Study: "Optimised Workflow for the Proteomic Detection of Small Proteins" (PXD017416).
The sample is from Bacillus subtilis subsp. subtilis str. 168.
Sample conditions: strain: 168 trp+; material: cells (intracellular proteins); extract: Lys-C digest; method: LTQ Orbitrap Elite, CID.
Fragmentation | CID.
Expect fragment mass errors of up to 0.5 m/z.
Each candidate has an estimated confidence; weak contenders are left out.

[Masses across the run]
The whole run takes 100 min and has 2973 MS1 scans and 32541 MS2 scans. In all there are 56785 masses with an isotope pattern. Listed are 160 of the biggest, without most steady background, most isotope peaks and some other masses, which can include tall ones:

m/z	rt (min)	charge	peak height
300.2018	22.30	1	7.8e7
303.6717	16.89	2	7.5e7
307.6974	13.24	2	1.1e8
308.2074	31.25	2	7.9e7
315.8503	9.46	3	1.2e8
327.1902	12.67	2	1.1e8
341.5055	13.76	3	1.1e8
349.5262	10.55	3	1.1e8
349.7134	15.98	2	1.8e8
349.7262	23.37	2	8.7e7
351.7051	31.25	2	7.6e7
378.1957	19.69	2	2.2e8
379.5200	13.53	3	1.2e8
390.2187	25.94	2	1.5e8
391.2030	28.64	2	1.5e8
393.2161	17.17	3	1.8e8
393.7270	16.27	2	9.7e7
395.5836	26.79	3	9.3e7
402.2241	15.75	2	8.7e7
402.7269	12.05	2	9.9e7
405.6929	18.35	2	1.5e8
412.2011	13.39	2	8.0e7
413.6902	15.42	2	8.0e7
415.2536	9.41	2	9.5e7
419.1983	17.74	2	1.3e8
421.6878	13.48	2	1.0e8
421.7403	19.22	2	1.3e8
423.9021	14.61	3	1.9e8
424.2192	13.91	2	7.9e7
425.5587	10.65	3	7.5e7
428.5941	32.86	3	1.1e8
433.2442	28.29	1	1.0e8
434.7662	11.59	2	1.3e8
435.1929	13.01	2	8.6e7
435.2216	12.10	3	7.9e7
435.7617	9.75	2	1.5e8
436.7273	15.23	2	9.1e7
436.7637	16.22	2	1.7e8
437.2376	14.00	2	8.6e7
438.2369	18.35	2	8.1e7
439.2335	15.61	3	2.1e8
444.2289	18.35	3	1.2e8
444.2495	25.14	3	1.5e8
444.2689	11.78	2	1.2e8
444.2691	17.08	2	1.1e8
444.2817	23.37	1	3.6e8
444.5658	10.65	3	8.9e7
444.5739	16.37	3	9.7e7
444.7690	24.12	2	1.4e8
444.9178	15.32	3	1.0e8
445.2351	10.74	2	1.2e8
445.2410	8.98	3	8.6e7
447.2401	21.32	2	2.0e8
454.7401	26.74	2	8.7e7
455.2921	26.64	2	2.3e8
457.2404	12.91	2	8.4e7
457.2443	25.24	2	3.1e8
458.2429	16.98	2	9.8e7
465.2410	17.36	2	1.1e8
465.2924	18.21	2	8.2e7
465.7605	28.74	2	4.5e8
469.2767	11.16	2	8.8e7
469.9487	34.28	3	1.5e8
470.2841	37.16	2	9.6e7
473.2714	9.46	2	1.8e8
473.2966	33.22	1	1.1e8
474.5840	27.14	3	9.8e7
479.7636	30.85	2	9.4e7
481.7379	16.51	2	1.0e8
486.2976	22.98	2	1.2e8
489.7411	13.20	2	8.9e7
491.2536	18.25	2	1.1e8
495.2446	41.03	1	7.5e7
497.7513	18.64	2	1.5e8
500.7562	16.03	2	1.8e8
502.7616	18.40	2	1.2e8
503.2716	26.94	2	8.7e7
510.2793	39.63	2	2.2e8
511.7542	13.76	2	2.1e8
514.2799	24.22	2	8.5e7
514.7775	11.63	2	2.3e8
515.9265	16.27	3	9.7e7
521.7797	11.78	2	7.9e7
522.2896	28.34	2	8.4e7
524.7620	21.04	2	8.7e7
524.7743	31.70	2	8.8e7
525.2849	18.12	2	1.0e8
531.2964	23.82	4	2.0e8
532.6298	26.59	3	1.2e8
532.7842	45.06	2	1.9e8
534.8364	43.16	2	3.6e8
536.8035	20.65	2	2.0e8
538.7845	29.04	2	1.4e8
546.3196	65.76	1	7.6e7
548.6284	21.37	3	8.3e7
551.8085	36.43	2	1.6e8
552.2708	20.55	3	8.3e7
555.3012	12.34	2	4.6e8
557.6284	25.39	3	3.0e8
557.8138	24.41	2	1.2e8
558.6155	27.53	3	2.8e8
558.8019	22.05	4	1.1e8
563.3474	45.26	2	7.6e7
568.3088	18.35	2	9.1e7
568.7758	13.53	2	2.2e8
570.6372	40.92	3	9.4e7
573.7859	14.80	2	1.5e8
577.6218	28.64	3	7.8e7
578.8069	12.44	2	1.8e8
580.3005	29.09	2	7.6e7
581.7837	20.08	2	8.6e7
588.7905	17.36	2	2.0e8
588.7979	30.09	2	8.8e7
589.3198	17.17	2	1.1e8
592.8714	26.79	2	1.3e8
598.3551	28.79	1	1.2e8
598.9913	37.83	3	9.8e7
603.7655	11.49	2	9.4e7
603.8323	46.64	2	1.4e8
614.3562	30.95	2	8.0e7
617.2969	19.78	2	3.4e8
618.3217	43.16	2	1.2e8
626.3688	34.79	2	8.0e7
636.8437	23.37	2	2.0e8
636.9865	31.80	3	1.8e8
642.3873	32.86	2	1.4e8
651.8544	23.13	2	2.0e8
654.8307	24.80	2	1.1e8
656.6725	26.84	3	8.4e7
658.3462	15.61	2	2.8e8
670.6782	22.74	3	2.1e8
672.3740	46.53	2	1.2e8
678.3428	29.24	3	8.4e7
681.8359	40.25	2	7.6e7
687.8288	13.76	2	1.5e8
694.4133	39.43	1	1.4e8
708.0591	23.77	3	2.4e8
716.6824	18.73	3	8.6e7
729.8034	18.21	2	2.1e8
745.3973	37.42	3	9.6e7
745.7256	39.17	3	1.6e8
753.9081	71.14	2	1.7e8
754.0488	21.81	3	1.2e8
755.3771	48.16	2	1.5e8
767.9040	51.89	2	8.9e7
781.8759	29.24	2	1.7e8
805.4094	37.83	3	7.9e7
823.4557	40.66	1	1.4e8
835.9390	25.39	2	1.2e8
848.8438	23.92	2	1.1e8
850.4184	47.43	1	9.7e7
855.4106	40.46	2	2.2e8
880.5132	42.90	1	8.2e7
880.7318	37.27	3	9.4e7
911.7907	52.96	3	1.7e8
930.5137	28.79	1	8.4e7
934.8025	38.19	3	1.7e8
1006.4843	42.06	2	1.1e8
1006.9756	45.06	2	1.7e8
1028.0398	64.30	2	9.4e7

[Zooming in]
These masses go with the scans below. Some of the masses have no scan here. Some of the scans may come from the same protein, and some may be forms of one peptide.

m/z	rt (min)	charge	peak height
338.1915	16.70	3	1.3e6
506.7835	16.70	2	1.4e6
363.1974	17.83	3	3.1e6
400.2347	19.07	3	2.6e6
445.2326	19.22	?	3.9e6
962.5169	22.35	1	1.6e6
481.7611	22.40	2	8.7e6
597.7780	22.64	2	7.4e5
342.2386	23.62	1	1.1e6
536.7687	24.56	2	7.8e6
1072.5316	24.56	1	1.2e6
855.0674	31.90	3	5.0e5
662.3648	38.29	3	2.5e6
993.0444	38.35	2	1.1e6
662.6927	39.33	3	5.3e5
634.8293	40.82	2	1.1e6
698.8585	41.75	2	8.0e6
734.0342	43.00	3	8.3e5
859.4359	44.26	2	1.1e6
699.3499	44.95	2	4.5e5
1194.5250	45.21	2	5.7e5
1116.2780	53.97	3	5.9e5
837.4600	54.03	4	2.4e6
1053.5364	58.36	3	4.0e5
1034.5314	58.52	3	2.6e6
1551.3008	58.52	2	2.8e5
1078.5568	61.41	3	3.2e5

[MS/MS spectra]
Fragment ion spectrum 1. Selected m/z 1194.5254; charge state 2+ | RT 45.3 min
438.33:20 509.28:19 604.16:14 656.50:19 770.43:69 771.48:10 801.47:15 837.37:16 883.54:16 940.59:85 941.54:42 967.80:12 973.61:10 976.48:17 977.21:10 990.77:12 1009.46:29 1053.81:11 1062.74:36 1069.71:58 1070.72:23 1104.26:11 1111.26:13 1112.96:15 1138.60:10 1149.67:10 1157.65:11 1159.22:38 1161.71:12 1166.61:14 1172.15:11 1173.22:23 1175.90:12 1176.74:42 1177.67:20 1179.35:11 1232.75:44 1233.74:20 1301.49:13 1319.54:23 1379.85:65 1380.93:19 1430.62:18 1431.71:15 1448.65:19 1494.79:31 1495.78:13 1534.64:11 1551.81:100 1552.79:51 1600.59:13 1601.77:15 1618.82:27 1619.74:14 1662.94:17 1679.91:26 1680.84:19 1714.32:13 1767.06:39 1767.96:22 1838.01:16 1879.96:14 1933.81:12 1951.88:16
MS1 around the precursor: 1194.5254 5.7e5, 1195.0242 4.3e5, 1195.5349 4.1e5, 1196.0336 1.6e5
Marked peaks: y4 (438.33), y5 (509.28), y6 (656.50), y7 (770.43), y7 M+1 (771.48), b9 (837.37), y8 (883.54), y9 (940.59), y9 M+1 (941.54), y19^2 (976.48), b11 (1009.46), y21^2 (1062.74), y10 (1069.71), y10 M+1 (1070.72), y22-18^2 (1104.26), b12-18 (1138.60), y11 (1232.75), y11 M+1 (1233.74), b13 (1319.54), y12 (1379.85), y12 M+1 (1380.93), b14-18 (1430.62), b14-18 M+1 (1431.71), b14 (1448.65), y13 (1494.79), y13 M+1 (1495.78), y14 (1551.81), y14 M+1 (1552.79), b16-17 (1601.77), b16 (1618.82), b16 M+1 (1619.74), y15 (1679.91), y15 M+1 (1680.84), y16 (1767.06), y16 M+1 (1767.96), y17 (1838.01), b18 (1879.96), b19-17 (1933.81), y19 (1951.88)
Shortlist:
- YTGDGGASQGDFYEGINFAGAYK: 0.99

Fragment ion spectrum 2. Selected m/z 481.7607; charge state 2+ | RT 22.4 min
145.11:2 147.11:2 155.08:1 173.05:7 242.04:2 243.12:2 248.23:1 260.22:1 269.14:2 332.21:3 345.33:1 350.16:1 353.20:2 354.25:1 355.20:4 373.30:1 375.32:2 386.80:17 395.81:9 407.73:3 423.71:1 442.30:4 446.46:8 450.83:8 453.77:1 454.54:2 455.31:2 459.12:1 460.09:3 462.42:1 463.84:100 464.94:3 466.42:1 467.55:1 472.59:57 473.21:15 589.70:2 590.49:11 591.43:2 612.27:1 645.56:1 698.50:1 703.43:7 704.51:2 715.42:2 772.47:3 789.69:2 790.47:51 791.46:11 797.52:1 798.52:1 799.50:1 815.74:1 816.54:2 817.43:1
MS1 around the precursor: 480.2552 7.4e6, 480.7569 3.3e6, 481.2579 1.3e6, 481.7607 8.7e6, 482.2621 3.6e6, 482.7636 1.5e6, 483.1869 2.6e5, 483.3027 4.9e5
Marked peaks: a2 (145.11), y1 (147.11), b2 (173.05), b4-18 (355.20), y7-18^2 (386.80), y7^2 (395.81), y8^2 (446.46), precursor-18^2 (472.59), y5 (590.49), y5 M+1 (591.43), y6 (703.43), y6 M+1 (704.51), y7-18 (772.47), y7 (790.47), y7 M+1 (791.46)
Shortlist:
- ATSLNDLTK: 0.99

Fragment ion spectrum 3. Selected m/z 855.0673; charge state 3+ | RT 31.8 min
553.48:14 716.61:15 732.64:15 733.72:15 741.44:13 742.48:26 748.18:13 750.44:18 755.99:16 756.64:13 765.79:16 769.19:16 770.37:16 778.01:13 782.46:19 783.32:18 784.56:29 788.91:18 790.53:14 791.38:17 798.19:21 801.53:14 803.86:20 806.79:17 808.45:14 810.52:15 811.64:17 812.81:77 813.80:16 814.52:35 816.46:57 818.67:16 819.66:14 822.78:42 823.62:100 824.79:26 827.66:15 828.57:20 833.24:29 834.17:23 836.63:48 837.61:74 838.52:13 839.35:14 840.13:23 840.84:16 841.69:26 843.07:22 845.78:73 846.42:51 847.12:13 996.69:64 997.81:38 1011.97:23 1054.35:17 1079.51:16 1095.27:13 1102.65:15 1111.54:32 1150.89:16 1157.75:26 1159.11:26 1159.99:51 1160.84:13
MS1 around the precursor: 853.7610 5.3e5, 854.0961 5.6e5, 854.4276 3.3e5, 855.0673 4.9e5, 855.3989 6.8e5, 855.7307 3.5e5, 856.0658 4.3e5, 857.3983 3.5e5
Marked peaks: none
Shortlist: no reliable match

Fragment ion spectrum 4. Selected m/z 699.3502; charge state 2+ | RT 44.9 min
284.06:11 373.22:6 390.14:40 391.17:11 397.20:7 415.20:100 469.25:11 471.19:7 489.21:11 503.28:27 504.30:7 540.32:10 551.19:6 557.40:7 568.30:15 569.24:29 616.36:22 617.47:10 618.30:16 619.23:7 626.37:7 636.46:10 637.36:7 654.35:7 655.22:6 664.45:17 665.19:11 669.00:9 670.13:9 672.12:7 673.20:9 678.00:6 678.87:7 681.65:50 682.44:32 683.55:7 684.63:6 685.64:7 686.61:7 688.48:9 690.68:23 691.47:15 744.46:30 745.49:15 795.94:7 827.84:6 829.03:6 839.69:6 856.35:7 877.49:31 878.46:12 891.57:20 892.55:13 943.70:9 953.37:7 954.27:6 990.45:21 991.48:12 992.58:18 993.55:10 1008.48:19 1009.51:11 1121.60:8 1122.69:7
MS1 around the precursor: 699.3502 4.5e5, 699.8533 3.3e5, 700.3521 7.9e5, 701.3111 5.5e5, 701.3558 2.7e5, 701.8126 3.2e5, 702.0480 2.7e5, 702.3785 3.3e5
Marked peaks: y3-17 (373.22), y3 (390.14), y3 M+1 (391.17), b4-18 (489.21), y4 (503.28), y4 M+1 (504.30), y5 (616.36), y5 M+1 (617.47), b5 (654.35), y6 (744.46), y6 M+1 (745.49), b7-18 (877.49), b7-18 M+1 (878.46), y7 (891.57), y7 M+1 (892.55), b8-18 (990.45), y8 (992.58), y8 M+1 (993.55), b8 (1008.48), b8 M+1 (1009.51), y9 (1121.60)
Shortlist:
- Q[Deamidated]FETFQILNEK: 0.90

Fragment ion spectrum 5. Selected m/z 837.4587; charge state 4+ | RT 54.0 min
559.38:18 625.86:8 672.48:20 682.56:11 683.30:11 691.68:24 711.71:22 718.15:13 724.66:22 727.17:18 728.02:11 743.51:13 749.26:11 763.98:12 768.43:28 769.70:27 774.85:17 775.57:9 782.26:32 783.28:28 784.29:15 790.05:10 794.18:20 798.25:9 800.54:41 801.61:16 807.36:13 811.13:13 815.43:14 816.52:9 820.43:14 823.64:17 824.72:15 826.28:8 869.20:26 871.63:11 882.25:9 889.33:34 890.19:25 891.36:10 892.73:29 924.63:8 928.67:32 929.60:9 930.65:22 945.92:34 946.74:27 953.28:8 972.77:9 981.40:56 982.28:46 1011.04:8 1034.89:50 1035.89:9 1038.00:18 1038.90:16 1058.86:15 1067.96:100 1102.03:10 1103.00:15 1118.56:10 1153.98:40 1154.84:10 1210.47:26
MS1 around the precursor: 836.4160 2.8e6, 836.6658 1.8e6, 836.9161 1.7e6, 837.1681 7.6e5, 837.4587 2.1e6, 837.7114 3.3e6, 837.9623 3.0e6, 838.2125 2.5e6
Marked peaks: y5 (559.38), y6 (672.48), y7 (743.51), y8 (800.54), y8 M+1 (801.61), y9 (871.63), y10 (928.67), y10 M+1 (929.60), b33^3 (1034.89), b34^3 (1067.96), y22^2 or b23^2 (1118.56), b24^2 (1153.98), b25^2 (1210.47)
Shortlist:
- SSPNSVAGALAGVLRERGAAEIQAIGAGALNQAVK: 0.90

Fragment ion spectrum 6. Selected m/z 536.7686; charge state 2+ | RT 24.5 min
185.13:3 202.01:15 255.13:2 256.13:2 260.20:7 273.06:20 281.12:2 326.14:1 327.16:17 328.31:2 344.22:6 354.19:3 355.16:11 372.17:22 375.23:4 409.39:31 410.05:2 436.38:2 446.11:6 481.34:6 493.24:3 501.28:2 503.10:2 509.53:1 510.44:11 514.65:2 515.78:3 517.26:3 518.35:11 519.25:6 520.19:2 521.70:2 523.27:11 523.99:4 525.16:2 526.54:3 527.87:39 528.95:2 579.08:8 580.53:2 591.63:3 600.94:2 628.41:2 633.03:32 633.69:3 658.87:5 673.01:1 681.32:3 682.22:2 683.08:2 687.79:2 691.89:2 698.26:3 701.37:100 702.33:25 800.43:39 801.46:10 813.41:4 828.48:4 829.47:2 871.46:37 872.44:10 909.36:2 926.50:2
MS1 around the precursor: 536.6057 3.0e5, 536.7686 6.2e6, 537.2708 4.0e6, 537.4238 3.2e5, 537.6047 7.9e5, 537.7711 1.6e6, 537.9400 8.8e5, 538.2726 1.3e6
Marked peaks: b2-17 (185.13), b2 (202.01), y2 (260.20), b3 (273.06), a4 (344.22), b4-18 (354.19), b4-17 (355.16), b4 (372.17), y3 (375.23), y8^2 (493.24), b5-18 (517.26), b5-17 (518.35), precursor-18^2 (527.87), b6-17 (681.32), b6 (698.26), y5 (701.37), y5 M+1 (702.33), y6 (800.43), y6 M+1 (801.46), b7 (813.41), y7 (871.46), y7 M+1 (872.44)
Shortlist:
- SNAVYYDLK: 0.99

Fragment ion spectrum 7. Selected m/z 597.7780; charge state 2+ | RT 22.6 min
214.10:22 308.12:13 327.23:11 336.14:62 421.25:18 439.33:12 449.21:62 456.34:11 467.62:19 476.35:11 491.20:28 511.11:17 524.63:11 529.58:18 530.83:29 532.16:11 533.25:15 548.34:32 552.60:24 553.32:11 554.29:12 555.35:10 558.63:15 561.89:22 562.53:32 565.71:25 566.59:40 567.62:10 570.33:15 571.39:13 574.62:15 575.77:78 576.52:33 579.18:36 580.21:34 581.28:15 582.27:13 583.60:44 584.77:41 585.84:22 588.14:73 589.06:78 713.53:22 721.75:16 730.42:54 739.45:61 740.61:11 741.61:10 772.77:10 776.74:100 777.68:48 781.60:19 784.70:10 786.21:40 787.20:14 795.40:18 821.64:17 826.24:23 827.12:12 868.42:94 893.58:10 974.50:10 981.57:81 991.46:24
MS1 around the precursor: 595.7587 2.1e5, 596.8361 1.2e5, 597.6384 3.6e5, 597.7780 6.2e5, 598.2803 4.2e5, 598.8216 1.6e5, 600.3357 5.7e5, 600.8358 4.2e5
Marked peaks: b2 (214.10), b3 (327.23), b4-17 (439.33), b4 (456.34), y9^2 (548.34), y5 (579.18), precursor-18^2 (589.06), y6 (739.45), y6 M+1 (740.61), y7 (868.42), b8-17 (974.50), y8 (981.57), b8 (991.46)
Shortlist:
- VNIEC[Carbamidomethyl]DM[Oxidation]IGK: 0.99

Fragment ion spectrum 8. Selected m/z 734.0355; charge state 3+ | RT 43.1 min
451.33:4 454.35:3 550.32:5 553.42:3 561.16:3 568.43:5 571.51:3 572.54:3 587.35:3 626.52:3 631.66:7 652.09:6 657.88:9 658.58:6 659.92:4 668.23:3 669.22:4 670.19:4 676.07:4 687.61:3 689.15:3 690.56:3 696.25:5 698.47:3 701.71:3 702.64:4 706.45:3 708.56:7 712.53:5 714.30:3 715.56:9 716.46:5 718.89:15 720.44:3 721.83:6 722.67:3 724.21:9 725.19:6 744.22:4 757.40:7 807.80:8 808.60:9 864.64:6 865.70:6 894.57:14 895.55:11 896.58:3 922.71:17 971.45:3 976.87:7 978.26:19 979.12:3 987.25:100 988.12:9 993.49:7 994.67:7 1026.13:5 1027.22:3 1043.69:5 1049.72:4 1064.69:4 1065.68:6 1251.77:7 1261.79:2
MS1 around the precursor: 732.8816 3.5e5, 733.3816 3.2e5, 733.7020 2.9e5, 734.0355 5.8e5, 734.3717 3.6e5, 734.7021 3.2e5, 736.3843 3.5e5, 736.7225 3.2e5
Marked peaks: y12^2 (708.56), b13-18^2 (718.89), y14^2 (808.60), y16^2 (922.71), y17-18^2 (978.26), y17^2 (987.25), y18^2 (1043.69)
Shortlist:
- LIENNEALEFGHSLEDQIK picked at isotope +1: 0.60
- LIENN[Deamidated]EALEFGHSLEDQIK: 0.15
- LIEN[Deamidated]NEALEFGHSLEDQIK: 0.10

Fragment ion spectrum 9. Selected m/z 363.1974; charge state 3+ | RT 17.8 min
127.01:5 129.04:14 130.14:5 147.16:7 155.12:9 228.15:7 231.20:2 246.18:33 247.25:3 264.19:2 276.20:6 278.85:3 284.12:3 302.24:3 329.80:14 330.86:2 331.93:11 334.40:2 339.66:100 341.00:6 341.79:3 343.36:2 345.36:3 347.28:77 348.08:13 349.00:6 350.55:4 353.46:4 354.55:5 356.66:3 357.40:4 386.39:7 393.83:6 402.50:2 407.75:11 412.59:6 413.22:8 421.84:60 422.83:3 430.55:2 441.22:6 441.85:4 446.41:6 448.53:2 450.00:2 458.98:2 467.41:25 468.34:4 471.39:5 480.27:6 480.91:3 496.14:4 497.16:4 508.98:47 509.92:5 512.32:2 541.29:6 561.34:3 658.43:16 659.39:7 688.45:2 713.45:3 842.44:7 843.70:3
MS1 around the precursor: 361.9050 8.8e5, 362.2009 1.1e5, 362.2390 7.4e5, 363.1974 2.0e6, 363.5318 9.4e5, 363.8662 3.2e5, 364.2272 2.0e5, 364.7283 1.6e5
Marked peaks: b2 (129.04), y1 (147.16), y2 (246.18), b3 (276.20), y3 (343.36), b9^2 (421.84), y9^2 (480.27), y10^2 (508.98), b6-18 (541.29), b7 (688.45), b9 (842.44)
Shortlist:
- AGFSVPEGPVK: 0.95

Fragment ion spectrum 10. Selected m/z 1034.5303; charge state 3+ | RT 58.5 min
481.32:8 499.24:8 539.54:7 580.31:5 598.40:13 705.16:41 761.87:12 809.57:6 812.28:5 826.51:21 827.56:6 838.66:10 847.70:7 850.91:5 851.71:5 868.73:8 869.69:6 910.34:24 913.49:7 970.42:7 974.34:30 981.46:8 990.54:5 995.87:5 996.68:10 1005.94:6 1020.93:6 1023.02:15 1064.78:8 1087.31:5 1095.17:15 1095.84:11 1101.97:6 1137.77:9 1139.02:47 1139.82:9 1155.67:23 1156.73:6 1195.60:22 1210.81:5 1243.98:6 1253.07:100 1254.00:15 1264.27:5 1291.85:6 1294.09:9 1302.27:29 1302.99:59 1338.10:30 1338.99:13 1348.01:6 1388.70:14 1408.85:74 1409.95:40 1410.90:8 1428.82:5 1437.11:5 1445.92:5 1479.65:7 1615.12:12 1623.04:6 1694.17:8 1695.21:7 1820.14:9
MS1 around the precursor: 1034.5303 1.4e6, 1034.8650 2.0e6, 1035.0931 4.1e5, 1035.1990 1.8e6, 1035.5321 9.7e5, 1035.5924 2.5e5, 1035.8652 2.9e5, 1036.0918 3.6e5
Marked peaks: b5-18 (481.32), b5 (499.24), b6-18 (580.31), b6 (598.40), y12^2 (705.16), y14^2 (812.28), b8 (826.51), b8 M+1 (827.56), b16-18^2 (838.66), b16^2 (847.70), y23^3 (868.73), y16^2 (910.34), b9 (913.49), y17^2 (974.34), y27^3 (996.68), y19^2 (1095.17), y20^2 (1139.02), b11 (1155.67), b11 M+1 (1156.73), y21^2 (1195.60), y10 (1210.81), y22^2 (1253.07), y23^2 (1302.27), y24^2 (1338.10), y25^2 (1388.70), y12 (1408.85), y12 M+1 (1409.95), b26^2 (1428.82), y14 (1623.04)
Shortlist:
- DPNTAVDISEIKPVTLPTDEDSILEYVK: 0.99

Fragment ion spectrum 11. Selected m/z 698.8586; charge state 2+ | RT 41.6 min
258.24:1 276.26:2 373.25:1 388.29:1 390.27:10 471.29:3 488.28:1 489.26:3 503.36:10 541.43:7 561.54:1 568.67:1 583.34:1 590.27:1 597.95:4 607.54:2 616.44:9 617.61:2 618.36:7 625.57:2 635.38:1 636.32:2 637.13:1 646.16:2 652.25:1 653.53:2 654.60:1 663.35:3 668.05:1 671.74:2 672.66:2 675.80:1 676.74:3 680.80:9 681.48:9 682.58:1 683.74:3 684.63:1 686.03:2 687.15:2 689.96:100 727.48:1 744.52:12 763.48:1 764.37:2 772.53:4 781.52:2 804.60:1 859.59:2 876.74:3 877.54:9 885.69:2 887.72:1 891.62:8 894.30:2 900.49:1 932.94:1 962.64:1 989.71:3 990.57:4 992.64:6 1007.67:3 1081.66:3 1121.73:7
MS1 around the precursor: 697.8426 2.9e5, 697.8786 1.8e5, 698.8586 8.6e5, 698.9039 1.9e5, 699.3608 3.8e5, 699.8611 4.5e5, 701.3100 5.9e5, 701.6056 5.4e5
Against scan 4, this peptide measures about 0.98 Da lighter. Shared peaks include scan 4's y3, y4, y5, y6, y7 and y8.
Marked peaks: y3 (390.27), b4-17 (489.26), y4 (503.36), y5 (616.44), y5 M+1 (617.61), b5-17 (636.32), b5-17 M+1 (637.13), precursor-18^2 (689.96), y6 (744.52), b6-17 (764.37), b7-17 (877.54), y7 (891.62), b8-18 (989.71), b8-17 (990.57), y8 (992.64), b8 (1007.67)
Shortlist:
- QFETFQILNEK: 0.99

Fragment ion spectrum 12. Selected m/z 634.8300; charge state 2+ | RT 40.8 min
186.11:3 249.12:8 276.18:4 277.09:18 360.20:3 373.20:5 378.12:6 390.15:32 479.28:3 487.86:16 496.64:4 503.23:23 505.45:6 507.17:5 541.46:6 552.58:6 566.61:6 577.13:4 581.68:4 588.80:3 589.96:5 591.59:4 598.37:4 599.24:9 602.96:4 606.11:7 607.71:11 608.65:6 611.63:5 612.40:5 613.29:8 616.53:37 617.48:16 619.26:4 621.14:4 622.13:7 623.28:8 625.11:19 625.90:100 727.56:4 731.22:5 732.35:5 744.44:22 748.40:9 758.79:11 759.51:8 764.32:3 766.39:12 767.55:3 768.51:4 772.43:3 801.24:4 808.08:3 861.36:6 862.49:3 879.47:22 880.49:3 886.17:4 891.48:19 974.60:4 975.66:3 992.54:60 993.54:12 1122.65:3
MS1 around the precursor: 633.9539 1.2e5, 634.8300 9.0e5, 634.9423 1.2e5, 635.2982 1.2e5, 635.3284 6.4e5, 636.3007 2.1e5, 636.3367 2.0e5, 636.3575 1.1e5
Compared with scan 11, this peptide measures about 128.06 Da lighter. The peaks in common include scan 11's y3, y4, y5, y6, y7 and y8. Moved by the same mass: that scan's b8 to 879.47 (b7 here).
Marked peaks: a2 (249.12), y2 (276.18), b2 (277.09), b3-18 (360.20), y3-17 (373.20), b3 (378.12), y3 (390.15), y8-18^2 (487.86), y4 (503.23), b4-18 (507.17), y5-18 (598.37), y5 (616.53), y5 M+1 (617.48), precursor-18^2 (625.90), y6 (744.44), b6-18 (748.40), b6 (766.39), b6 M+1 (767.55), b7-18 (861.36), b7 (879.47), b7 M+1 (880.49), y7 (891.48), y8-18 (974.60), y8 (992.54), b8 (993.54), b9 (1122.65)
Shortlist:
- FETFQILNEK: 0.99

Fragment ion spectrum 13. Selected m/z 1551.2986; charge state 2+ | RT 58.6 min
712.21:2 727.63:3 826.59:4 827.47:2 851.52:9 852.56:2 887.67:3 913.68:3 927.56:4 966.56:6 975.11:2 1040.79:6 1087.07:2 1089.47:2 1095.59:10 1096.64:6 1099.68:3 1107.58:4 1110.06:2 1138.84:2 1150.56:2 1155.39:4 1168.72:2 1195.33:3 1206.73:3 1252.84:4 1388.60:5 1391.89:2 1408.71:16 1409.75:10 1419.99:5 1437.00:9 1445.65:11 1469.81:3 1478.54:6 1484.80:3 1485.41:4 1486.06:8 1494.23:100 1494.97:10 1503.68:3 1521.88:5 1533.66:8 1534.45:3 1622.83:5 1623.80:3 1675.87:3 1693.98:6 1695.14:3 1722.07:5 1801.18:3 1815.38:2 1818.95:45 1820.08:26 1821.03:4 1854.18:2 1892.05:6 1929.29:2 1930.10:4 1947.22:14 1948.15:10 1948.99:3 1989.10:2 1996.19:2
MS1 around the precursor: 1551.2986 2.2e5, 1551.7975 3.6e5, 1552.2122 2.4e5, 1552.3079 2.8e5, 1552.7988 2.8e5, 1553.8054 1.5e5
The same neutral mass as scan 10, in a different charge state and at about the same time. Shared peaks include that scan's y12, y14, y21^2 and y22^2.
Marked peaks: y7 (851.52), y7 M+1 (852.56), y8 (966.56), y9 (1095.59), y9 M+1 (1096.64), y21^2 (1195.33), y22^2 (1252.84), y12 (1408.71), y12 M+1 (1409.75), y26^2 (1445.65), y27^2 (1494.23), y13 (1521.88), y14 (1622.83), y14 M+1 (1623.80), b16-18 (1675.87), b16 (1693.98), b16 M+1 (1695.14), y15 (1722.07), y16 (1818.95), y16 M+1 (1820.08), b18 (1892.05), y17-17 (1930.10), y17 (1947.22), y17 M+1 (1948.15), b19-18 (1989.10)
Shortlist:
- DPNTAVDISEIKPVTLPTDEDSILEYVK: 0.99

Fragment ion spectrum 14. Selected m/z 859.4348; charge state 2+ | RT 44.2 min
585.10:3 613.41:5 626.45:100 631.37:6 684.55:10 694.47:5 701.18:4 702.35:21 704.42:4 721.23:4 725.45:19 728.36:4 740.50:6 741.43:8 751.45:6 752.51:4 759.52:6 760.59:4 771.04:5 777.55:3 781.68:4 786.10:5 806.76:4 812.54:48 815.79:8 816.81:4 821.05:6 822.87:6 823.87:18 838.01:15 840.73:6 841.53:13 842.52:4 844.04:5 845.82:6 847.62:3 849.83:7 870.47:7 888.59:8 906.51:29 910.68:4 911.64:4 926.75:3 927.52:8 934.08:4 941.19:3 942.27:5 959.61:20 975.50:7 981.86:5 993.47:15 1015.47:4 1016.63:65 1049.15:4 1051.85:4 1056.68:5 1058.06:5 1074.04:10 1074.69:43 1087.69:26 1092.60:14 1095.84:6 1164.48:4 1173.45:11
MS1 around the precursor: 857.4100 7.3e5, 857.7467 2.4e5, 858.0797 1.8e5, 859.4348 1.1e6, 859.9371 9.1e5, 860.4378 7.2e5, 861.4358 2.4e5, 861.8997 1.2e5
Marked peaks: b6-18 (613.41), y6 (626.45), b6 (631.37), b7 (702.35), y7 (725.45), b8-18 (741.43), b8 (759.52), y8 (812.54), b9 (906.51), y9 (959.61), b10-18 (975.50), b10 (993.47), y10 (1016.63), y11 (1087.69), b11 (1092.60)
Shortlist:
- SEVSDLAGFSVPEGPVK: 0.99

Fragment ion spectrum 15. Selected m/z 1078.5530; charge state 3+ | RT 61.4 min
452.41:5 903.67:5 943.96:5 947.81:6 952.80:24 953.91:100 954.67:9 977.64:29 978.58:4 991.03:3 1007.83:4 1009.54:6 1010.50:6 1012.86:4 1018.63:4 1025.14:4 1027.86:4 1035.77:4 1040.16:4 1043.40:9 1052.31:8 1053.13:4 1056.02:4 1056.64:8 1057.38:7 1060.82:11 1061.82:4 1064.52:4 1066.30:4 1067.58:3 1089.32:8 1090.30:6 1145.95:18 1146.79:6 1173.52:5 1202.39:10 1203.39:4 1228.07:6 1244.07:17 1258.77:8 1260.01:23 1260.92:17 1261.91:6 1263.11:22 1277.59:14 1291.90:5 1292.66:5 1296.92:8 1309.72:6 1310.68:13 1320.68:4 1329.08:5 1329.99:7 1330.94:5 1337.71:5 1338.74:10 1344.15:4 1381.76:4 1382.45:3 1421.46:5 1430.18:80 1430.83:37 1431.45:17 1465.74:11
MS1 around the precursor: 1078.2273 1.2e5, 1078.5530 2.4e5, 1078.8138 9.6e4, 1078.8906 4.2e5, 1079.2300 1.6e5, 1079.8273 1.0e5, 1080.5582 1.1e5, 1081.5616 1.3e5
Marked peaks: y8^2 (452.41), y8 (903.67), y17^2 (952.80), y26^3 (953.91), y27^3 (977.64), y18^2 (1009.54), y9 (1018.63), b11 (1056.64), y19^2 (1089.32), y20^2 (1145.95), y21^2 (1202.39), y22^2 (1260.01), y23^2 (1309.72), y25^2 (1381.76), y26^2 (1430.18), y27^2 (1465.74)
Shortlist:
- GFVAPSGVDLIC[Carbamidomethyl]IPAFTDIQ[Deamidated]IDGEERTAIK: 0.85

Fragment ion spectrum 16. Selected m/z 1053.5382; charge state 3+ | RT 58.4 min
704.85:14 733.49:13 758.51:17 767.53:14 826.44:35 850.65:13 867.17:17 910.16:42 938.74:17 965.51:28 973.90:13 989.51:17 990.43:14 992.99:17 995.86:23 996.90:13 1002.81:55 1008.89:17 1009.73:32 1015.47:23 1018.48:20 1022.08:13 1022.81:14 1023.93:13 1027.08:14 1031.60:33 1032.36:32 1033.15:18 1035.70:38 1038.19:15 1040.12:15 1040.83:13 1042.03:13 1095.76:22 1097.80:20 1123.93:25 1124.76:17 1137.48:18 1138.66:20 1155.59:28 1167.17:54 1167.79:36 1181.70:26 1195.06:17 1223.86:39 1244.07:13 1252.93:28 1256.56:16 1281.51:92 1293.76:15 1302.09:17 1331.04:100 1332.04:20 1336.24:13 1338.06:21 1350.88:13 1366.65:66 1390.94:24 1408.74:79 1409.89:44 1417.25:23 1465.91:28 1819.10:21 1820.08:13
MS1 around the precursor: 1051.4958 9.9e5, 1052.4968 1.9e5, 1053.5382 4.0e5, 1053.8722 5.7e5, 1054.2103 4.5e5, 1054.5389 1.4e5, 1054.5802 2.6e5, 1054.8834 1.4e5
Marked peaks: y12^2 (704.85), b8 (826.44), b16-18^2 (867.17), y16^2 (910.16), y17^2 (1002.81), y27^3 (1015.47), y9 (1095.76), y19^2 (1123.93), b11-18 (1137.48), b11-17 (1138.66), b11 (1155.59), y20^2 (1167.17), y21^2 (1223.86), y22^2 (1281.51), y23^2 (1331.04), y24^2 (1366.65), y12 (1408.74), y12 M+1 (1409.89), y16 (1819.10), y16 M+1 (1820.08)
Shortlist:
- DPNTAVDISEIK[Carbamidomethyl]PVTLPTDEDSILEYVK: 0.25
- DPNTAVDISE[Carbamidomethyl]IKPVTLPTDEDSILEYVK: 0.05
Localization is not certain.

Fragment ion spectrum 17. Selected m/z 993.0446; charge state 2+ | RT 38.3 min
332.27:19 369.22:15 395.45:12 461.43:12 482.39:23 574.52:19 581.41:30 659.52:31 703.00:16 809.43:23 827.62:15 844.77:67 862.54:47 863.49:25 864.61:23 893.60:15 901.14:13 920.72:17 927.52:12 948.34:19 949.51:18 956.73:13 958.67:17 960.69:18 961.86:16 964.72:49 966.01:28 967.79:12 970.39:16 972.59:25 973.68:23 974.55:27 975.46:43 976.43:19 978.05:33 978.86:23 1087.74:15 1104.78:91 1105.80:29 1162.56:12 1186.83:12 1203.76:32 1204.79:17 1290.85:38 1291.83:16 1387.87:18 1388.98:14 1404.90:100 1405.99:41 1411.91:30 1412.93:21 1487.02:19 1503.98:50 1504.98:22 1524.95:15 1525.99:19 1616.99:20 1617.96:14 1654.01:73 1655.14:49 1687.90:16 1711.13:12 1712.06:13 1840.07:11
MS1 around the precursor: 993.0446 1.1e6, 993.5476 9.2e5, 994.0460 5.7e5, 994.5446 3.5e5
Marked peaks: y3 (332.27), b4 (369.22), y4 (461.43), b5 (482.39), y5 (574.52), b6 (581.41), y12^2 (703.00), b15^2 (827.62), y15^2 (844.77), y7 (893.60), y16^2 (901.14), y8-18 (972.59), y9-17 (1087.74), y9 (1104.78), y9 M+1 (1105.80), y10-17 (1186.83), y10 (1203.76), y10 M+1 (1204.79), y11 (1290.85), y11 M+1 (1291.83), y12-17 (1387.87), y12-17 M+1 (1388.98), y12 (1404.90), y12 M+1 (1405.99), b13 (1411.91), b13 M+1 (1412.93), y13 (1503.98), y13 M+1 (1504.98), b14 (1524.95), y14 (1616.99), y14 M+1 (1617.96), b15 (1654.01), b15 M+1 (1655.14), y15 (1687.90), b16 (1711.13), b16 M+1 (1712.06)
Shortlist:
- SPIALVNSVNPYRIEGQK: 0.99

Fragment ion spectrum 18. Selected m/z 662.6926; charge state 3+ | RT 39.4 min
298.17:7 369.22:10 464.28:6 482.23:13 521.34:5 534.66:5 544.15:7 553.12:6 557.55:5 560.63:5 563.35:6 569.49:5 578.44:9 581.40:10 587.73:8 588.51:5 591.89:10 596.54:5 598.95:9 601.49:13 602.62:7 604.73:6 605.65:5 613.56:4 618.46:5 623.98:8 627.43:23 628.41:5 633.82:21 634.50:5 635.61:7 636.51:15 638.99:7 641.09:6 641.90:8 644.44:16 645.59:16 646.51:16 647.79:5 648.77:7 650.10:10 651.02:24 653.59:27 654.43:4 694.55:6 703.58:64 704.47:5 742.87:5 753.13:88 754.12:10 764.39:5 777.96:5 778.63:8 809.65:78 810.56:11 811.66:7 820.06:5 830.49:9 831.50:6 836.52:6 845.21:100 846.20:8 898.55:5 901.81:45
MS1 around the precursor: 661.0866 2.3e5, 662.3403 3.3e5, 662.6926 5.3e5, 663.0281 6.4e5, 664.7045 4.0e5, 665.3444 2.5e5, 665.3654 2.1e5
Compared with scan 17, this peptide measures about 0.98 Da heavier. Shared peaks include scan 17's b4, b5, b6 and y15^2.
Marked peaks: b3 (298.17), b4 (369.22), b5-18 (464.28), b5 (482.23), b6-18 (563.35), b6 (581.40), y16^3 (601.49), y17^3 (633.82), y12^2 (703.58), y13^2 (753.13), b8-18 (764.39), y14^2 (809.65), y15^2 (845.21), y16^2 (901.81)
Shortlist:
- SPIALVNSVNPYRIEGQ[Deamidated]K: 0.50
- SPIALVNSVN[Deamidated]PYRIEGQK: 0.25
- SPIALVN[Deamidated]SVNPYRIEGQK: 0.10
Localization is not certain.

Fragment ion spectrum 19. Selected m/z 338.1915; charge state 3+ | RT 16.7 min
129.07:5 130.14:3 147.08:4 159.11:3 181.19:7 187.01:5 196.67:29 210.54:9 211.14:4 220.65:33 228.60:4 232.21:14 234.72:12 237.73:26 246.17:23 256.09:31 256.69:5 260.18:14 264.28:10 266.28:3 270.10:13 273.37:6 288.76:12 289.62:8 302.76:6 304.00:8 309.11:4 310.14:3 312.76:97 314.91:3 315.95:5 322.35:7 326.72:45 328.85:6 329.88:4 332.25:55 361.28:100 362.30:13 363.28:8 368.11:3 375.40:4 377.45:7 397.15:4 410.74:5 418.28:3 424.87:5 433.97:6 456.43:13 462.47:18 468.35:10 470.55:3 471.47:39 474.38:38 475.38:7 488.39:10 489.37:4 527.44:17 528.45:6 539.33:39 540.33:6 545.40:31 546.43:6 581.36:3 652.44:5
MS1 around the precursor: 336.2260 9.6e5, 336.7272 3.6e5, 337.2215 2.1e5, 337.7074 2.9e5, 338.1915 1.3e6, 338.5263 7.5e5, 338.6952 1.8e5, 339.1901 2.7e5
Marked peaks: b2 (129.07), y1 (147.08), b5^2 (234.72), y4^2 (237.73), y2 (260.18), y5-18^2 (264.28), b3 (266.28), b6^2 (270.10), y5^2 (273.37), b7^2 (326.72), precursor-18^3 (332.25), y3 (361.28), y3 M+1 (362.30), y4-18 (456.43), y9-18^2 (462.47), b5 (468.35), y9^2 (471.47), y4 (474.38), y4 M+1 (475.38), y5-18 (527.44), y5-18 M+1 (528.45), b6 (539.33), b6 M+1 (540.33), y5 (545.40), y5 M+1 (546.43), b7 (652.44)
Shortlist:
- AGHAMALTIK: 0.99

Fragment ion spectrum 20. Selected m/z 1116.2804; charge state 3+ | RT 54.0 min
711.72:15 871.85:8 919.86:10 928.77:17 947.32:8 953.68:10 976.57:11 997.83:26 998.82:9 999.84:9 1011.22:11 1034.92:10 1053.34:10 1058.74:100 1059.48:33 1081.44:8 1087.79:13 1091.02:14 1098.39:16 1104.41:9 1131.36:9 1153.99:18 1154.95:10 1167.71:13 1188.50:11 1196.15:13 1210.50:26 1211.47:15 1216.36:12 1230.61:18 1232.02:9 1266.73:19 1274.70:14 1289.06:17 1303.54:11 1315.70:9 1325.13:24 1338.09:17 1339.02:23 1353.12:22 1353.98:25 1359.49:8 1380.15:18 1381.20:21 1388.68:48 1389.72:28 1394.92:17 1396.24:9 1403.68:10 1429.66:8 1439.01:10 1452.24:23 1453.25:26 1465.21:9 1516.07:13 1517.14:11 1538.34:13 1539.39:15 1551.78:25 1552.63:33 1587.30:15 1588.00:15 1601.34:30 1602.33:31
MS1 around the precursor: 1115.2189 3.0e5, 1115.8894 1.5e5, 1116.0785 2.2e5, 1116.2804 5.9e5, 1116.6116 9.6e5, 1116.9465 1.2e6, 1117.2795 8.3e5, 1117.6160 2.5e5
The same neutral mass as scan 5, at another charge and at about the same time. The peaks in common include that scan's b24^2, b25^2, y9 and y10.
Marked peaks: y9 (871.85), y19^2 (919.86), y10 (928.77), b21^2 (997.83), y33^3 (1058.74), b24^2 (1153.99), b25^2 (1210.50), y26^2 (1289.06), y28^2 (1353.12), y14 (1353.98), y29^2 (1388.68), b30^2 (1394.92), b31^2 (1452.24), b32^2 (1516.07), b33^2 (1551.78), y33^2 (1587.30), b34^2 (1601.34)
Shortlist:
- SSPNSVAGALAGVLRERGAAEIQAIGAGALNQAVK: 0.99

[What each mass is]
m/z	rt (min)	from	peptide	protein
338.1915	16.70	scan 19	AGHAMALTIK	ribE
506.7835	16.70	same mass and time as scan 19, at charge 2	AGHAMALTIK	ribE
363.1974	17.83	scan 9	AGFSVPEGPVK	yjbK
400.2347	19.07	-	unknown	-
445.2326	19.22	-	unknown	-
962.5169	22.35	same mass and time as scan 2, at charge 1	ATSLNDLTK	ribE
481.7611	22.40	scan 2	ATSLNDLTK	ribE
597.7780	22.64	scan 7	VNIEC[Carbamidomethyl]DM[Oxidation]IGK	ribE
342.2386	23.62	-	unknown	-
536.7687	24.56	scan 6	SNAVYYDLK	ribE
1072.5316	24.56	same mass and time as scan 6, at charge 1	SNAVYYDLK	ribE
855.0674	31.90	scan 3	unknown	-
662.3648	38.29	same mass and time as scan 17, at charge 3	SPIALVNSVNPYRIEGQK	thrC
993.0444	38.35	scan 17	SPIALVNSVNPYRIEGQK	thrC
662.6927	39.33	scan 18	SPIALVNSVNPYRIEGQ[Deamidated]K (site uncertain)	thrC
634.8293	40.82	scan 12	FETFQILNEK	pdhA
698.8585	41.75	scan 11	QFETFQILNEK	pdhA
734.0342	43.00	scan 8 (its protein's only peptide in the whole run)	LIENNEALEFGHSLEDQIK picked at isotope +1 (modification uncertain)	ybaJ (rests on one peptide)
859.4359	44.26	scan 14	SEVSDLAGFSVPEGPVK	yjbK
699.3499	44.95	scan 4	Q[Deamidated]FETFQILNEK	pdhA
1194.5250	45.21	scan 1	YTGDGGASQGDFYEGINFAGAYK	pdhA
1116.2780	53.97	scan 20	SSPNSVAGALAGVLRERGAAEIQAIGAGALNQAVK	spoVS
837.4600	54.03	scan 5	SSPNSVAGALAGVLRERGAAEIQAIGAGALNQAVK	spoVS
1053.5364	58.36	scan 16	DPNTAVDISEIK[Carbamidomethyl]PVTLPTDEDSILEYVK (only a guess)	thrC, if the peptide is right
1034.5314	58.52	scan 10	DPNTAVDISEIKPVTLPTDEDSILEYVK	thrC
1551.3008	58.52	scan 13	DPNTAVDISEIKPVTLPTDEDSILEYVK	thrC
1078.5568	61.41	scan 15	GFVAPSGVDLIC[Carbamidomethyl]IPAFTDIQ[Deamidated]IDGEERTAIK	spoVS

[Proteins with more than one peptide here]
- Scans 1, 4, 11 and 12: 3 peptides of Pyruvate dehydrogenase E1 component subunit alpha (pdhA, P21881). These scans cover residues 22-32 and 173-195 of its 371 residues.
- Scans 2, 6, 7 and 19: 4 peptides of Riboflavin synthase (ribE, P16440). These scans cover residues 18-27, 69-77, 115-123 and 178-187 of its 215 residues.
- Scans 5, 15 and 20: 2 peptides of Stage V sporulation protein S (spoVS, P45693). These scans cover residues 10-44 and 51-80 of its 86 residues.
- Scans 9 and 14: 2 peptides of Putative triphosphatase YjbK (yjbK, O31609). These scans cover residues 83-99 of its 190 residues.
- Scans 10, 13, 17 and 18: 2 peptides of Threonine synthase (thrC, P04990). These scans cover residues 146-163 and 320-347 of its 352 residues. Scan 16 may belong here too.